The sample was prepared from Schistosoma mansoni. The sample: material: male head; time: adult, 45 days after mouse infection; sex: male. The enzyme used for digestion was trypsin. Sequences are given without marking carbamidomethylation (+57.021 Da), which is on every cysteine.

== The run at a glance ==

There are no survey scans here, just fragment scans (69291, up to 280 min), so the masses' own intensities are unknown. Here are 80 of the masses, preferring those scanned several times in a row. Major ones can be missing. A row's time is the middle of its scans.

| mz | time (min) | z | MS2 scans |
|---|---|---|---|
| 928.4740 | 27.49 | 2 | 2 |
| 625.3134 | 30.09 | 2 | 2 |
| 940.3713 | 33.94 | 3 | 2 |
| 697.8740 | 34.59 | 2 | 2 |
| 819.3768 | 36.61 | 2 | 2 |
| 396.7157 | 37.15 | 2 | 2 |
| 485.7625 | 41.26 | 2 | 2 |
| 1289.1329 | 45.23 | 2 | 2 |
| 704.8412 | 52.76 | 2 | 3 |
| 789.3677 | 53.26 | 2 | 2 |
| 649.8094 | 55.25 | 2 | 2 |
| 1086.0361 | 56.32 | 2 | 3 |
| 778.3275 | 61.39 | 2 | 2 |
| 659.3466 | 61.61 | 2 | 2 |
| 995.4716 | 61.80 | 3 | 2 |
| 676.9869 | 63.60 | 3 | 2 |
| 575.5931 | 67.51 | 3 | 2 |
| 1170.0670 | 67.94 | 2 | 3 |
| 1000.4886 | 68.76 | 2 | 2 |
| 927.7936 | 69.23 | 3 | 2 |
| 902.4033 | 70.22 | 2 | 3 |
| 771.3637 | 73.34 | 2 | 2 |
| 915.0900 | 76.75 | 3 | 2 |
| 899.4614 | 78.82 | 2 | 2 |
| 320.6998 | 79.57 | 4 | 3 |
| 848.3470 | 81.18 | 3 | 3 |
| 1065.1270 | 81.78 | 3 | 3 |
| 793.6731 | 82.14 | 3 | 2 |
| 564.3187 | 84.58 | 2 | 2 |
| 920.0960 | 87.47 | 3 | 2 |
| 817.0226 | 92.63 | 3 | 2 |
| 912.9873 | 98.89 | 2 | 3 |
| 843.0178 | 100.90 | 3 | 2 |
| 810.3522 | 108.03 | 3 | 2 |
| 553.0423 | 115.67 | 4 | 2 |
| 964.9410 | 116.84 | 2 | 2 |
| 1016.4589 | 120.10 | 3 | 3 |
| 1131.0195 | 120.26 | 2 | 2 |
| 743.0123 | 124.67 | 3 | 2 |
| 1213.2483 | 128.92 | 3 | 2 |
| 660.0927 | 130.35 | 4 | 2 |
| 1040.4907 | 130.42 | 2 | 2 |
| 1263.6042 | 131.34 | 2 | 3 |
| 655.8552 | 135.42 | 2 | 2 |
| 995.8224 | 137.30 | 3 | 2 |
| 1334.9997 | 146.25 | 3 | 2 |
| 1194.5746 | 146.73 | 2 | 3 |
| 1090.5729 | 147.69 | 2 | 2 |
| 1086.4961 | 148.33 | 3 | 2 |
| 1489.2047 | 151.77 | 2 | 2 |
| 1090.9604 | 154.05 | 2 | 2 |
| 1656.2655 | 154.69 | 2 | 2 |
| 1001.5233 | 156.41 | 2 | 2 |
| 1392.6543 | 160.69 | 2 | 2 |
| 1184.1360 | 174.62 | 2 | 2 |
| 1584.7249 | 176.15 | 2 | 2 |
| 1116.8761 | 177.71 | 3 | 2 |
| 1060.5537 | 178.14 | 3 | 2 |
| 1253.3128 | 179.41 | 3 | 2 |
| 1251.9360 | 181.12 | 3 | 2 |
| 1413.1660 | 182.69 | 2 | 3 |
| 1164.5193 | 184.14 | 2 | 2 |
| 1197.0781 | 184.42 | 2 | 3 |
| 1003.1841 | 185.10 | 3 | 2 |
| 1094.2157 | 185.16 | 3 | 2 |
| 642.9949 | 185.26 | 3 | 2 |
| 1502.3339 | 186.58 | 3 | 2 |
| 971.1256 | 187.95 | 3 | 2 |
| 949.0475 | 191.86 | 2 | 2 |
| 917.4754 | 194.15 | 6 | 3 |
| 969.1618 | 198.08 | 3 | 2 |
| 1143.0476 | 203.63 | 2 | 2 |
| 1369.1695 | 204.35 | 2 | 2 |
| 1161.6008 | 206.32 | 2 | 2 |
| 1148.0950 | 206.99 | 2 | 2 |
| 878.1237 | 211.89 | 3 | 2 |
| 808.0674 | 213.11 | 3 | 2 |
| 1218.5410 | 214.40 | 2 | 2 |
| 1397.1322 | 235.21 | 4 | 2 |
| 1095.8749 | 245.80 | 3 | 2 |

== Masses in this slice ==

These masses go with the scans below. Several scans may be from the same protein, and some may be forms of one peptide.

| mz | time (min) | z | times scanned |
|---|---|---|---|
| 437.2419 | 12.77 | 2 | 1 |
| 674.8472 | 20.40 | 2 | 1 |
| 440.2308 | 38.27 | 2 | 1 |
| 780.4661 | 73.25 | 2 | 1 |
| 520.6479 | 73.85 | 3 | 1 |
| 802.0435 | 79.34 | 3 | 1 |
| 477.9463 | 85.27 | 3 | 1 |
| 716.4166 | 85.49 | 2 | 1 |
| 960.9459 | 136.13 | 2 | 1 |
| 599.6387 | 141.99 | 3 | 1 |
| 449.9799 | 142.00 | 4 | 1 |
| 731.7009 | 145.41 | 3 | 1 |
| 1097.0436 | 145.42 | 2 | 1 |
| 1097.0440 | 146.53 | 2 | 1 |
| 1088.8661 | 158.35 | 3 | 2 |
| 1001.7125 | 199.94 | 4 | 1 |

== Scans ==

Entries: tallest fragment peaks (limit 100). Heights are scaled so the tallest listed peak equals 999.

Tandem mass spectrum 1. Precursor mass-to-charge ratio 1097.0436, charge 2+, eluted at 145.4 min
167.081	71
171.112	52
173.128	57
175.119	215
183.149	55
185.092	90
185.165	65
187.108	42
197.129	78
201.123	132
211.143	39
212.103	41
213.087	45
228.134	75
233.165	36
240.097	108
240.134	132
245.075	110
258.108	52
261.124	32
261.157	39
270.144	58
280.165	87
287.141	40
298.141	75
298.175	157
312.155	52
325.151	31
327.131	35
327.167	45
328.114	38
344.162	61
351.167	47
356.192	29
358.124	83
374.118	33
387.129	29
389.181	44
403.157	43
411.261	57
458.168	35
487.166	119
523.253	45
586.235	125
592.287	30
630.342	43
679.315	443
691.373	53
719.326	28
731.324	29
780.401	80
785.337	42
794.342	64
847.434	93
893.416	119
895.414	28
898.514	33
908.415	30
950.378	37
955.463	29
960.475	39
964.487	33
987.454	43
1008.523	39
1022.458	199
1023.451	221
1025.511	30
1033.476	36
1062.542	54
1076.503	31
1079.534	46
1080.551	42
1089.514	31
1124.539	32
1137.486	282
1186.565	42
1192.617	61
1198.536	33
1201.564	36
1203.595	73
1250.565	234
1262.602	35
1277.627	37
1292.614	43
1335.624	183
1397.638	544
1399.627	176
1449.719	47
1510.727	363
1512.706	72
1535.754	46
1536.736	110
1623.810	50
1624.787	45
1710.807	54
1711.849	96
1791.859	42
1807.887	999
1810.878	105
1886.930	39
Ions assigned: 175.119: y1 +R | 592.287: y5 | 679.315: y6 +S | 794.342: y7 +D | 893.416: y8 +V | 1022.458: y9 +E | 1137.486: y10 +D | 1250.565: y11 +I | 1397.638: y12 +F | 1510.727: y13 +I | 1623.810: y14 +I | 1807.887: y16 +PS | 258.108: b2 +EQ | 240.097: b2-H2O | 691.373: b12-H2O^2 | 167.081: internal PS-H2O | 173.128: internal SI-CO | 185.092: internal PS | 201.123: internal SI | 245.075: internal DE | 280.165: internal PSI-H2O | 298.175: internal PSI | 411.261: internal PSII
Putative IDs:
1. EQKPSIIFIDEVDSLCGSR	99%

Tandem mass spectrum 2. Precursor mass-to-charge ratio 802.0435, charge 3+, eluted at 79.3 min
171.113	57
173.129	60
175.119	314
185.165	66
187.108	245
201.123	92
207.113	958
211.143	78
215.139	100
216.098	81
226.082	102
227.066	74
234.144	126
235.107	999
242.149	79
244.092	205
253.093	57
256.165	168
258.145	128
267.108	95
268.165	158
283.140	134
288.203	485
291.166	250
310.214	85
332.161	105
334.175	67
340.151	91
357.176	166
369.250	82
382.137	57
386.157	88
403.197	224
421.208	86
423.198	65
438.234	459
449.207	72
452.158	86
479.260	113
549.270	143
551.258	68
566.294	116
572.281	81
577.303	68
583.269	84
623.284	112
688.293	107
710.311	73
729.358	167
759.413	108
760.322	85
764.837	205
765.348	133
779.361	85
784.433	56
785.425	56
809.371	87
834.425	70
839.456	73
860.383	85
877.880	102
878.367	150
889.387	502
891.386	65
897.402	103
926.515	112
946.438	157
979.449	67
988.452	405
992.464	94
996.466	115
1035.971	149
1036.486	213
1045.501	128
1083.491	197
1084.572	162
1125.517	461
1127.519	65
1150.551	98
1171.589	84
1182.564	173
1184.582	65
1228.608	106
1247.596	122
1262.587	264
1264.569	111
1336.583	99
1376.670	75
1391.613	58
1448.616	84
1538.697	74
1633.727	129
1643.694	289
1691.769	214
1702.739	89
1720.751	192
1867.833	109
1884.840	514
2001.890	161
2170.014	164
Ions assigned: 234.144: y2 +SK | 291.166: y3 +G | 438.234: y4 +F | 566.294: y5 +Q | 729.358: y6 +Y | 889.387: y7 +C | 988.452: y8 +V | 1125.517: y9 +H | 1391.613: y11 +EH | 764.837: y12^2 +H | 1643.694: y13 +D | 1884.840: y15 +LQ | 992.464: y16^2 +V | 1035.971: y17^2 +S | 2170.014: y18 +V | 235.107: b2 +YA | 334.175: b3 +V | 421.208: b4 +S | 549.270: y5-NH3 | 623.284: y10-NH3^2 | 877.880: y14-NH3^2 | 1867.833: y15-NH3 | 403.197: b4-H2O | 996.466: b9-NH3 | 207.113: a2 | 171.113: internal AV | 187.108: internal VS | 216.098: internal QD-CO | 242.149: internal LQ | 244.092: internal QD | 253.093: internal DH | 258.145: internal AVS | 267.108: internal HE | 357.176: internal LQD | 382.137: internal DHE | 452.158: internal CYQ
Putative IDs:
1. YAVSVLQDHEHHVCYQFGSK	99%

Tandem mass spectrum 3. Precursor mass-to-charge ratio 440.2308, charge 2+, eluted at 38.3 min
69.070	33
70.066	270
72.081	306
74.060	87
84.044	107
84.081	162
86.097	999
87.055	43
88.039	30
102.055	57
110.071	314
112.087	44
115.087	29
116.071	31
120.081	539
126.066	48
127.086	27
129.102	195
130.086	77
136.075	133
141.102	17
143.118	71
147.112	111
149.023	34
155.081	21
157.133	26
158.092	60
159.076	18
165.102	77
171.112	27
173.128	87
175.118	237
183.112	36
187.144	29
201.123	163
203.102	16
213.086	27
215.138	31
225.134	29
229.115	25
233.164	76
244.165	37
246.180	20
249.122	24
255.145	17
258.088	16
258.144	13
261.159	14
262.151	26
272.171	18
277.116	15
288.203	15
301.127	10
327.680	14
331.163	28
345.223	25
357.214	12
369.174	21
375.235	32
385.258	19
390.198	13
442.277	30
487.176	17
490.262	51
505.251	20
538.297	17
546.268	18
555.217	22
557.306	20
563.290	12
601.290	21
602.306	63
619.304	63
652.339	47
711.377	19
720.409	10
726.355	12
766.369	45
Ions assigned: 175.118: y1 +R | 262.151: y2 +S | 490.262: y4 +LD | 619.304: y5 +E | 766.369: y6 +F | 261.159: b2 +LF | 390.198: b3 +E | 158.092: y1-NH3 | 601.290: y5-H2O | 233.164: a2 | 84.044: imm E-H2O | 86.097: imm L/I | 88.039: imm D | 102.055: imm E | 112.087: imm R-NH3 | 120.081: imm F
Putative IDs:
1. LFELDSR	60%

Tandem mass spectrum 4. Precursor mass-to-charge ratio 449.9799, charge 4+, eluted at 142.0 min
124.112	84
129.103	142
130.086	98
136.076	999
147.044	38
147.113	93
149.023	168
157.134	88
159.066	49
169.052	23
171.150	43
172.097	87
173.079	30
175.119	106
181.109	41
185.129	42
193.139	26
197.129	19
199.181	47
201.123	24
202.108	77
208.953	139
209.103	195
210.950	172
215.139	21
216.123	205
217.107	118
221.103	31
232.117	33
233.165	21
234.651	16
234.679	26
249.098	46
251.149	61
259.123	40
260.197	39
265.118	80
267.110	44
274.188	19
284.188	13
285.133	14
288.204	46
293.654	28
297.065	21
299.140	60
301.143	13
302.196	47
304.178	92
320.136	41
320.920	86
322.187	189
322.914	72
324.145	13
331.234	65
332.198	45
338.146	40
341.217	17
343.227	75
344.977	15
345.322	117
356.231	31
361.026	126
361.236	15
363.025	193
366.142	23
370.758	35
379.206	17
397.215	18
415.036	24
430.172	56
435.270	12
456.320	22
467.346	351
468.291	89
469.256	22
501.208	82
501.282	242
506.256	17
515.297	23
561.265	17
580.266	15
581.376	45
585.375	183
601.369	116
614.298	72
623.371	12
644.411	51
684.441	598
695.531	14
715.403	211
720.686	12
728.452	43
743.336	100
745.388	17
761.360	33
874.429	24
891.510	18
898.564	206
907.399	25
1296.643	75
Ions assigned: 147.113: y1 +K | 260.197: y2 +I | 331.234: y3 +A | 468.291: y4 +H | 234.651: y4^2 | 581.376: y5 +I | 728.452: y6 +F | 891.510: y7 +Y | 129.103: y1-H2O | 130.086: y1-NH3 | 299.140: a2 | 136.076: imm Y
Putative IDs:
1. YYEHAIEYFIHAIK	99%

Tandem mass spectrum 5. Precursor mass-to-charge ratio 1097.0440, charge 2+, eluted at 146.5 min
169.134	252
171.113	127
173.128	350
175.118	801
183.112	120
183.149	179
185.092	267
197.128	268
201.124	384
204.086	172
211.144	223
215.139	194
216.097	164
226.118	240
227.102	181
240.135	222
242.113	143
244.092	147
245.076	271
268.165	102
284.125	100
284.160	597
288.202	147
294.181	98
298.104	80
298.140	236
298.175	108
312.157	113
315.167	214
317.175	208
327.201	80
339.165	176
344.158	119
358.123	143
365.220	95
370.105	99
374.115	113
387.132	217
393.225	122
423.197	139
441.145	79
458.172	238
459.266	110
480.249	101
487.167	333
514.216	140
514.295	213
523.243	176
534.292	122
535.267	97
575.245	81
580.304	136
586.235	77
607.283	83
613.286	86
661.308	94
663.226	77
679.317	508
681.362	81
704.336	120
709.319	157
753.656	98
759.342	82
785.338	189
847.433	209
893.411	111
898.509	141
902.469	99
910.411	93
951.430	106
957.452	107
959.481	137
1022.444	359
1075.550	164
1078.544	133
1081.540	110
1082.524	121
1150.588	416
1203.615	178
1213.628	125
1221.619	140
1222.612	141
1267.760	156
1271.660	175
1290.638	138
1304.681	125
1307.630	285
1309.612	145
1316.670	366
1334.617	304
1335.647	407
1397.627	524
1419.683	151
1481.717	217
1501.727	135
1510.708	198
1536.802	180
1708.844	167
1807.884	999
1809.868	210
Same precursor as scan 1. Recurring here: that scan's y1, y6, y8, y9, y12, y13 and y16.
Ions assigned: 175.118: y1 +R | 679.317: y6 | 893.411: y8 +VD | 1022.444: y9 +E | 1397.627: y12 +FID | 1510.708: y13 +I | 1807.884: y16 +PSI | 661.308: y6-H2O | 959.481: y17-H2O^2
Putative IDs:
1. EQKPSIIFIDEVDSLCGSR	90%

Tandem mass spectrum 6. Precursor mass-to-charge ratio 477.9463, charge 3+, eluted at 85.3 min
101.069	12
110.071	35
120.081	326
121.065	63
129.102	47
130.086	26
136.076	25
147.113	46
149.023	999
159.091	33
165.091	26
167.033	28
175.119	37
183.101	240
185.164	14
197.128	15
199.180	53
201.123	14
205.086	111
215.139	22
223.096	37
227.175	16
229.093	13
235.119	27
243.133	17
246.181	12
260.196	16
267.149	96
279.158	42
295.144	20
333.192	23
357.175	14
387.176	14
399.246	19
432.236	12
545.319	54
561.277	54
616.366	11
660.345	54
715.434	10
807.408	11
Ions assigned: 147.113: y1 +K | 246.181: y2 +V | 715.434: y6 | 129.102: y1-H2O | 130.086: y1-NH3 | 110.071: imm H
Putative IDs:
1. LPHQLQNLEIVK	90%

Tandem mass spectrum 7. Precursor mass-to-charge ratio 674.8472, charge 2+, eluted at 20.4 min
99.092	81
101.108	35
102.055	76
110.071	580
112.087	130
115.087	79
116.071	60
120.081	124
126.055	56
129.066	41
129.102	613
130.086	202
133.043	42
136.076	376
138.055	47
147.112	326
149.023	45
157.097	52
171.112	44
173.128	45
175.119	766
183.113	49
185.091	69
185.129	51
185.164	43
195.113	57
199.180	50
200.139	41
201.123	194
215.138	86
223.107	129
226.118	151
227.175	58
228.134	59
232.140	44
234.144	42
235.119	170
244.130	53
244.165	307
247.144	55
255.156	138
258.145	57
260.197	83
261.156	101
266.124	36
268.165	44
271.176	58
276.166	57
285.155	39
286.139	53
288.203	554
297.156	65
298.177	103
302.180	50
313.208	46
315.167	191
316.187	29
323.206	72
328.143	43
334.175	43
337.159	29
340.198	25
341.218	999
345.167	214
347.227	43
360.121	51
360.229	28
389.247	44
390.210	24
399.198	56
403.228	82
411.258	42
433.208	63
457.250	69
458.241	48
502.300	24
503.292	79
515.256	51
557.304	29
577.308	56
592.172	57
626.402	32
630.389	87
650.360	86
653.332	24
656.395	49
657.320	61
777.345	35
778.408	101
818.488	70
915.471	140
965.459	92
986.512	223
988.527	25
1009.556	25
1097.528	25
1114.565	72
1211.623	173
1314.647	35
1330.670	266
Ions assigned: 175.119: y1 +R | 232.140: y2 +G | 390.210: y4 +TG | 503.292: y5 +I | 650.360: y6 +F | 778.408: y7 +Q | 915.471: y8 +H | 458.241: y8^2 | 986.512: y9 +A | 1114.565: y10 +Q | 1211.623: y11 +P | 235.119: b2 +HP | 345.167: b3-H2O | 297.156: internal PQA | 337.159: internal QAH | 110.071: imm H | 112.087: imm R-NH3 | 120.081: imm F
Putative IDs:
1. HPQAHQFITGGR	99%

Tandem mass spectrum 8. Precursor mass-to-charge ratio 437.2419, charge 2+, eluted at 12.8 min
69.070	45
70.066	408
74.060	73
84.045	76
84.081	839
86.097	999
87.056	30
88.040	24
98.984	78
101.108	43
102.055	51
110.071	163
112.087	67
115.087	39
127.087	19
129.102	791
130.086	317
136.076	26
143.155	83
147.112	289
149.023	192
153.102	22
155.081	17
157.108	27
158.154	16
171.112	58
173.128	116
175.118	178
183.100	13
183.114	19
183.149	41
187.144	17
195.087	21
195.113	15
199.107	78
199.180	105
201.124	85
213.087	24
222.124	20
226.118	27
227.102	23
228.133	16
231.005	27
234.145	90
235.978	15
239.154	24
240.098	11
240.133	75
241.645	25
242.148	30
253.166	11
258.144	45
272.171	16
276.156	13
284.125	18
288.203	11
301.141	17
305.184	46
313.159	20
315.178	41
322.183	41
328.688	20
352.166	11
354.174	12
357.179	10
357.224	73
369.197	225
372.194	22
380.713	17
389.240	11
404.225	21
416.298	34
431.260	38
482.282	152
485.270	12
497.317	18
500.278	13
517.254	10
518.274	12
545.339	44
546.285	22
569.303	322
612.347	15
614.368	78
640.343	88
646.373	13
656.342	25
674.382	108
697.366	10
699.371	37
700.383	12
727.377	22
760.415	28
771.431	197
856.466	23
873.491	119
Ions assigned: 147.112: y1 +K | 234.145: y2 +S | 305.184: y3 +A | 517.254: y5 +PD | 201.124: b2 +SL | 357.224: b3 +R | 569.303: b5 +PD | 640.343: b6 +A | 727.377: b7 +S | 129.102: y1-H2O | 130.086: y1-NH3 | 656.342: y6-NH3 | 183.114: b2-H2O | 276.156: b5-H2O^2 | 173.128: a2 | 612.347: a6 | 284.125: internal PDA | 70.066: imm P | 84.081: imm K-NH3 | 86.097: imm L/I | 88.040: imm D | 101.108: imm K | 112.087: imm R-NH3
Putative IDs:
1. SLRPDASK	99%

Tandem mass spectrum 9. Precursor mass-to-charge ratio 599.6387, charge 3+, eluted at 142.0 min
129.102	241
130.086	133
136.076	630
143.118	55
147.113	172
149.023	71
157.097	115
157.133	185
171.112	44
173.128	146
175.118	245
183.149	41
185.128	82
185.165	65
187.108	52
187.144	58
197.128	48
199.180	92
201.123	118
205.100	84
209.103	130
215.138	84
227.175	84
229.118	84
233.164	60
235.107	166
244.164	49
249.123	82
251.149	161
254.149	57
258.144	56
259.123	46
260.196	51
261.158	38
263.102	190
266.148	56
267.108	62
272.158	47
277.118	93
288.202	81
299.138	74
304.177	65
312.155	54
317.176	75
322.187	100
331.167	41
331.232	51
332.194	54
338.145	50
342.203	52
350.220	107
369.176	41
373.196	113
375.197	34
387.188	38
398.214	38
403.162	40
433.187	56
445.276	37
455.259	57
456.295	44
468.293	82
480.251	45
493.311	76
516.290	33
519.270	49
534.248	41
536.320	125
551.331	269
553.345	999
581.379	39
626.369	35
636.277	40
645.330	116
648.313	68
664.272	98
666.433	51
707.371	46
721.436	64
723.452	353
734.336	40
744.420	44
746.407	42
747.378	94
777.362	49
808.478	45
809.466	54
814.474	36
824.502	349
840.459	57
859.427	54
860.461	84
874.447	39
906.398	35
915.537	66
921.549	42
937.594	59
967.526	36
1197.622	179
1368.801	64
Same neutral mass as scan 4, at another charge and at about the same time. Shared peaks include scan 4's y1, y2, y3, y4 and y5.
Ions assigned: 147.113: y1 +K | 260.196: y2 +I | 331.232: y3 +A | 468.293: y4 +H | 581.379: y5 +I | 664.272: b5 | 777.362: b6 +I | 906.398: b7 +E | 129.102: y1-H2O | 130.086: y1-NH3 | 299.138: a2 | 636.277: a5 | 136.076: imm Y
Putative IDs:
1. YYEHAIEYFIHAIK	90%

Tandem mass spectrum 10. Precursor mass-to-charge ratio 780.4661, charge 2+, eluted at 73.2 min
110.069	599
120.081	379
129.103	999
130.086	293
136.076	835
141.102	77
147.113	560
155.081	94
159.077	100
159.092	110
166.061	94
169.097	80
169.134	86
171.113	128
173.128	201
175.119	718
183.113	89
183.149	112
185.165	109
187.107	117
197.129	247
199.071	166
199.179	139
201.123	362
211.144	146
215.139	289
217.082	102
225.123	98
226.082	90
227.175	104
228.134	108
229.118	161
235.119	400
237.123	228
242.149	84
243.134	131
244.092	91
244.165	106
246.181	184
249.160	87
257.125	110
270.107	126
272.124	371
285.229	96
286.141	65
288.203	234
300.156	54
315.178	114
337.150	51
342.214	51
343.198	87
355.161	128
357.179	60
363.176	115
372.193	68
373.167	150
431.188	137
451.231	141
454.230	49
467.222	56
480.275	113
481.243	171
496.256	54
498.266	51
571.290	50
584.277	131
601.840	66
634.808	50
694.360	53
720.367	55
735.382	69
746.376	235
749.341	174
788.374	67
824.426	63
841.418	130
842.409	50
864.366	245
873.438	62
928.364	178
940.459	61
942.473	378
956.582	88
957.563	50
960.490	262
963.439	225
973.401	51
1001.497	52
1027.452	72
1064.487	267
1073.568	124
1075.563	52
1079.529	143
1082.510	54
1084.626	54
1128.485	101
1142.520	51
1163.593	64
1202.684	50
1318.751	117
Ions assigned: 147.113: y1 +K | 246.181: y2 +V | 956.582: y8 | 1084.626: y9 +Q | 1318.751: y11 +PH | 480.275: b8^2 | 129.103: y1-H2O | 130.086: y1-NH3 | 110.069: imm H
Putative IDs:
1. KLPHQLQNLEIVK	90%

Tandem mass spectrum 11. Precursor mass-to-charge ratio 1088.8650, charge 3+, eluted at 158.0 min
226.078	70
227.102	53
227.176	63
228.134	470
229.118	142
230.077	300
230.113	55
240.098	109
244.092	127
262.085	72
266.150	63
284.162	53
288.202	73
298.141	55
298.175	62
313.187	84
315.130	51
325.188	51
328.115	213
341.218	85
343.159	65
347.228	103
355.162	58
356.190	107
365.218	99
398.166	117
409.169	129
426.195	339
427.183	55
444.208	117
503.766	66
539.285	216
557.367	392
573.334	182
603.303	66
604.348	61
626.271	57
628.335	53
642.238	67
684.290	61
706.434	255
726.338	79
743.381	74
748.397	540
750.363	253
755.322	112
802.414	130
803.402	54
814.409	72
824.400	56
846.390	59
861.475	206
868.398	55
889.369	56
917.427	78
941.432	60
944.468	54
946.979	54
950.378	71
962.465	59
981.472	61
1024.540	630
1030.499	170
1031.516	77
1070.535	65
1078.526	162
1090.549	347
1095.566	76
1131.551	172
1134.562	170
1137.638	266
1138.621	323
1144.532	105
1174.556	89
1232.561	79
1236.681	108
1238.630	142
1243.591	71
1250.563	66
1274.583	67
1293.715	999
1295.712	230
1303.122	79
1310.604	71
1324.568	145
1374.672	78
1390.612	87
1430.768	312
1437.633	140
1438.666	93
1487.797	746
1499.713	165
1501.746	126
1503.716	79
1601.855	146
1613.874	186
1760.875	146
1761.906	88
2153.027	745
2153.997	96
Ions assigned: 288.202: y2 +LR | 604.348: y6 | 748.397: y8 +GS | 861.475: y9 +I | 1024.540: y10 +Y | 1137.638: y11 +I | 1236.681: y12 +V | 1293.715: y13 +G | 1430.768: y14 +H | 1487.797: y15 +G | 2153.027: y20 | 228.134: b2 +VQ | 356.190: b3 +Q | 1438.666: b27^2 | 503.766: y10-H2O^2 | 1303.122: y24-NH3^2 | 626.271: b6-NH3 | 981.472: b9-H2O | 315.130: internal GEQ
Putative IDs:
1. VQQTGEQDLITCMCLGHGVIYIGSASGTLR	90%

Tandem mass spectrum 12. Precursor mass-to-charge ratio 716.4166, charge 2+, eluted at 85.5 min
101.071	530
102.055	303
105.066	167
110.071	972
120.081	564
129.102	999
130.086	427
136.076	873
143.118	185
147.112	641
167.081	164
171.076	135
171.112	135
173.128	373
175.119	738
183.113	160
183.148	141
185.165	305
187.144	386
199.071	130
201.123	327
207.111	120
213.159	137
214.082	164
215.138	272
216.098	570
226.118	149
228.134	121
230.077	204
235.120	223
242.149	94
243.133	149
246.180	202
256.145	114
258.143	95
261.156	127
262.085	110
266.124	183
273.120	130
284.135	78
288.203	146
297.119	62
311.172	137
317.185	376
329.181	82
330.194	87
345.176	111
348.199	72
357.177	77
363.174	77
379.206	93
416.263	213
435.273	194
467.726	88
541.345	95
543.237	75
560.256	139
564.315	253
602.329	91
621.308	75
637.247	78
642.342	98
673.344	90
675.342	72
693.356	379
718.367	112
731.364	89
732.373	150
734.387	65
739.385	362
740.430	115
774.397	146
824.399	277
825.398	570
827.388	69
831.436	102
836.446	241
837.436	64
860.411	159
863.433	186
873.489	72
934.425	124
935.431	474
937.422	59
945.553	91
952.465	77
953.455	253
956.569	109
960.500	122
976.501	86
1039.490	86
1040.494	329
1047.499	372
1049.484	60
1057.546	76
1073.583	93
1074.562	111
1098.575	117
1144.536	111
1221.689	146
Compared with scan 10, the neutral mass is about 128.10 Da lighter. Recurring here: scan 10's y1, y2 and y8.
Ions assigned: 147.112: y1 +K | 246.180: y2 +V | 956.569: y8 | 1221.689: y10 +HQ | 348.199: b3 +LPH | 831.436: b7 | 1073.583: b9 +LE | 129.102: y1-H2O | 130.086: y1-NH3 | 330.194: b3-H2O | 183.148: a2 | 101.071: imm Q | 102.055: imm E | 110.071: imm H
Putative IDs:
1. LPHQLQNLEIVK	90%

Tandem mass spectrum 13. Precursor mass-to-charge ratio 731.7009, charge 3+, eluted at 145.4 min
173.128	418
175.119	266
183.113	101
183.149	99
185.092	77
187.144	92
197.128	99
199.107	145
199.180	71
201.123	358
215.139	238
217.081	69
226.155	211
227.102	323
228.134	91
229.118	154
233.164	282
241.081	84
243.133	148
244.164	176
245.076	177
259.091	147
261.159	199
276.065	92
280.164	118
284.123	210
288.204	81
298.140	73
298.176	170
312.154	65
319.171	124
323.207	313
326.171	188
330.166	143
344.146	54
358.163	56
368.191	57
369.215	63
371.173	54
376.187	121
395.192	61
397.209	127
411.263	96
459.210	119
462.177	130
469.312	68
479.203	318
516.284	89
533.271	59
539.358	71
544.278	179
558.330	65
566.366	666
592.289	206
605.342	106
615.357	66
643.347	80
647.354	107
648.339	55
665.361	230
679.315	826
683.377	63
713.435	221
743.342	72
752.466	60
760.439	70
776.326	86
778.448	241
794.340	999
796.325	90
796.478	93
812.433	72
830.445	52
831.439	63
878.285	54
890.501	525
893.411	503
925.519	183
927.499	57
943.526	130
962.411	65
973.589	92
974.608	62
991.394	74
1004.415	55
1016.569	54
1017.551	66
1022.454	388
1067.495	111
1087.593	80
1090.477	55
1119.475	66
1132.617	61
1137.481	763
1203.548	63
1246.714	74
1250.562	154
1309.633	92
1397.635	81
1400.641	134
The same neutral mass as scan 5, at another charge. Shared peaks include scan 5's y1, y6, y8, y9 and y12.
Ions assigned: 175.119: y1 +R | 319.171: y3 +GS | 479.203: y4 +C | 592.289: y5 +L | 679.315: y6 +S | 794.340: y7 +D | 893.411: y8 +V | 1022.454: y9 +E | 1137.481: y10 +D | 1250.562: y11 +I | 1397.635: y12 +F | 683.377: b6 | 943.526: b8 +IF | 462.177: y4-NH3 | 776.326: y7-H2O | 1119.475: y10-H2O | 241.081: b2-NH3 | 368.191: b3-H2O | 185.092: b3-NH3^2 | 665.361: b6-H2O | 778.448: b7-H2O | 925.519: b8-H2O | 280.164: internal PSI-H2O | 298.176: internal PSI | 344.146: internal DEV | 358.163: internal IDE | 376.187: internal FID | 558.330: internal PSIIF
Putative IDs:
1. EQKPSIIFIDEVDSLCGSR	99%

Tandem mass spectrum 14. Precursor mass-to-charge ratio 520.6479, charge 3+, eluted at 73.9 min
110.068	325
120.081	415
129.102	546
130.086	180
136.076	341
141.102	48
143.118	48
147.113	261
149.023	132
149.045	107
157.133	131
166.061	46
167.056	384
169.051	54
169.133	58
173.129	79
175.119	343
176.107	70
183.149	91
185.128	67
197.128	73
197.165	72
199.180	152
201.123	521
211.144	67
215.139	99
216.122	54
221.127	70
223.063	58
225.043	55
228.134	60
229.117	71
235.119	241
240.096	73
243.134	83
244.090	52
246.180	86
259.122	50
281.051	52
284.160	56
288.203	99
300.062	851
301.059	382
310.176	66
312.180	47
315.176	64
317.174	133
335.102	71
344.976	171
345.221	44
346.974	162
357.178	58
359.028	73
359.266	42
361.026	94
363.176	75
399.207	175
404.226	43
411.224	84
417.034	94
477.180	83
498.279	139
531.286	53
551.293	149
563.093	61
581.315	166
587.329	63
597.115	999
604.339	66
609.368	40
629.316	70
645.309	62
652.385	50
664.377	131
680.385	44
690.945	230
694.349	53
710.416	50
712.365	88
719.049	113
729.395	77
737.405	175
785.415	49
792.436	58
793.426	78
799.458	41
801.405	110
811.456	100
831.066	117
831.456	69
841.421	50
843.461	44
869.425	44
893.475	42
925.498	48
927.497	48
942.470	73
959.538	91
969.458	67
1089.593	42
Compared with scan 12, this peptide measures about 128.10 Da heavier. Shared peaks include scan 12's y1 and y2. Moved by the same mass: that scan's b7 to 959.538 (b8 here).
Ions assigned: 147.113: y1 +K | 246.180: y2 +V | 359.266: y3 +I | 959.538: b8 | 129.102: y1-H2O | 130.086: y1-NH3 | 587.329: b5-NH3
Putative IDs:
1. KLPHQLQNLEIVK	90%

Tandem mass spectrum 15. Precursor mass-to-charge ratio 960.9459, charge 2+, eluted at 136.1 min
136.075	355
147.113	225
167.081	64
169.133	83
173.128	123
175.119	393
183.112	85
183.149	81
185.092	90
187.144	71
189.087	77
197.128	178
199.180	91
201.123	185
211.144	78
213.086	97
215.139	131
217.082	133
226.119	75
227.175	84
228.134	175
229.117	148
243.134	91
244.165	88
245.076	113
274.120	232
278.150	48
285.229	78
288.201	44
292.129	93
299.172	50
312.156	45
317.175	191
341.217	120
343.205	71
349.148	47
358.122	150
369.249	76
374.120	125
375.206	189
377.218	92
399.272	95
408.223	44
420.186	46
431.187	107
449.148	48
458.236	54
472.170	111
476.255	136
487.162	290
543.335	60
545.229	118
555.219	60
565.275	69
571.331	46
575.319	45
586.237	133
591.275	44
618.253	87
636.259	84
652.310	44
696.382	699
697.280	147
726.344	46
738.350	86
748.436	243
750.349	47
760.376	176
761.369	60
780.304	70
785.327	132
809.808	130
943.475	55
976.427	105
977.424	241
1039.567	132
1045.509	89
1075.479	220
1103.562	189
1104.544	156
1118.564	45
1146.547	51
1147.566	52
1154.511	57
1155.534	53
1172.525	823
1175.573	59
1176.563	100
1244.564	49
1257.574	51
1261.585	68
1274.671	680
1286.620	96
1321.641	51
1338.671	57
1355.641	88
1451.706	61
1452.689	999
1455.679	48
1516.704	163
Ions assigned: 147.113: y1 +K | 278.150: y2 +M | 375.206: y3 +P | 476.255: y4 +T | 591.275: y5 +D | 738.350: y6 +F | 1075.479: y9 +SSY | 1172.525: y10 +P | 217.082: b2 +SE | 636.259: b6 | 458.236: y4-H2O | 1154.511: y10-H2O | 472.170: b5-NH3 | 618.253: b6-H2O | 189.087: a2 | 420.186: internal TGNF | 697.280: internal PSSYFD | 136.075: imm Y
Putative IDs:
1. SETGNFIPSSYFDTPMK	90%

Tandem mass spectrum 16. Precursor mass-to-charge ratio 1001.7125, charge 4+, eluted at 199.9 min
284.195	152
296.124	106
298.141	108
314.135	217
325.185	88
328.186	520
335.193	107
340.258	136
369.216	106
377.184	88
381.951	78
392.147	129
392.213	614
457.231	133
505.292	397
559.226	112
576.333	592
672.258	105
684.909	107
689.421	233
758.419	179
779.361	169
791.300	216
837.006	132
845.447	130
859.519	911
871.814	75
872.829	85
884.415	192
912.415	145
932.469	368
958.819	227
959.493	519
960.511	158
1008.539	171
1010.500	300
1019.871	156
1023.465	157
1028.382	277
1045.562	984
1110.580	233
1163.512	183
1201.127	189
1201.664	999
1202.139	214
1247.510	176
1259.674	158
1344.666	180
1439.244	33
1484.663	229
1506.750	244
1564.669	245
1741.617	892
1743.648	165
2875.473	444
Ions assigned: 335.193: y3 +TSK | 392.213: y4 +G | 505.292: y5 +I | 576.333: y6 +A | 689.421: y7 +L | 859.519: y9 +GL | 791.300: b14^2 | 1741.617: b15 +C | 1247.510: b23^2 | 672.258: b12-H2O^2 | 284.195: internal LGL | 296.124: internal PES-H2O | 314.135: internal PES | 392.147: internal FDE
Putative IDs:
1. HTDSYSCHQSSAYGCPESPSALAFDEFLGLLAIGTSK	90%

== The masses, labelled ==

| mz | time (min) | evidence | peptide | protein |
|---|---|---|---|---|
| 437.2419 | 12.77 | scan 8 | SLRPDASK | LLGL domain-containing protein (A0A5K4FD99) |
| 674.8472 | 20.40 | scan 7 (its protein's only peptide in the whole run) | HPQAHQFITGGR | Putative WD-repeat protein (A0A3Q0KRN3) (rests on one peptide) |
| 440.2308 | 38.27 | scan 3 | LFELDSR (uncertain) | LLGL domain-containing protein (A0A5K4FD99), if the peptide is right |
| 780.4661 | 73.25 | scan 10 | KLPHQLQNLEIVK | LLGL domain-containing protein (A0A5K4FD99) |
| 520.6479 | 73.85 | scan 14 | KLPHQLQNLEIVK | LLGL domain-containing protein (A0A5K4FD99) |
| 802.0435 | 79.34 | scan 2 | YAVSVLQDHEHHVCYQFGSK | LLGL domain-containing protein (A0A5K4FD99) |
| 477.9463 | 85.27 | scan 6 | LPHQLQNLEIVK | LLGL domain-containing protein (A0A5K4FD99) |
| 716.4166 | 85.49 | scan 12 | LPHQLQNLEIVK | LLGL domain-containing protein (A0A5K4FD99) |
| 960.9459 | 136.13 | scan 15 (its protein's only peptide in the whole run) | SETGNFIPSSYFDTPMK | Large ribosomal subunit protein bL28m (G4VER2) (rests on one peptide) |
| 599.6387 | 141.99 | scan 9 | YYEHAIEYFIHAIK | vesicle-fusing ATPase (G4VPD0) |
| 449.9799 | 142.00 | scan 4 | YYEHAIEYFIHAIK | vesicle-fusing ATPase (G4VPD0) |
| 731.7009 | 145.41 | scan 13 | EQKPSIIFIDEVDSLCGSR | vesicle-fusing ATPase (G4VPD0) |
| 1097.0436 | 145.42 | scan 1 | EQKPSIIFIDEVDSLCGSR | vesicle-fusing ATPase (G4VPD0) |
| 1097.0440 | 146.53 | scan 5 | EQKPSIIFIDEVDSLCGSR | vesicle-fusing ATPase (G4VPD0) |
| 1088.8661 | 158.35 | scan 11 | VQQTGEQDLITCMCLGHGVIYIGSASGTLR | LLGL domain-containing protein (A0A5K4FD99) |
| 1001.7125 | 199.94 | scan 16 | HTDSYSCHQSSAYGCPESPSALAFDEFLGLLAIGTSK | LLGL domain-containing protein (A0A5K4FD99) |

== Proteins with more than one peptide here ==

- Scans 1, 4, 5, 9 and 13: 2 peptides of vesicle-fusing ATPase (G4VPD0). These scans cover residues 28-41 and 213-231 of its 433 residues.
- Scans 2, 6, 8, 10, 11, 12, 14 and 16: 6 peptides of LLGL domain-containing protein (A0A5K4FD99). These scans cover residues 11-23, 33-69, 132-161, 325-332 and 452-471 of its 1431 residues. Scan 3 may belong here too.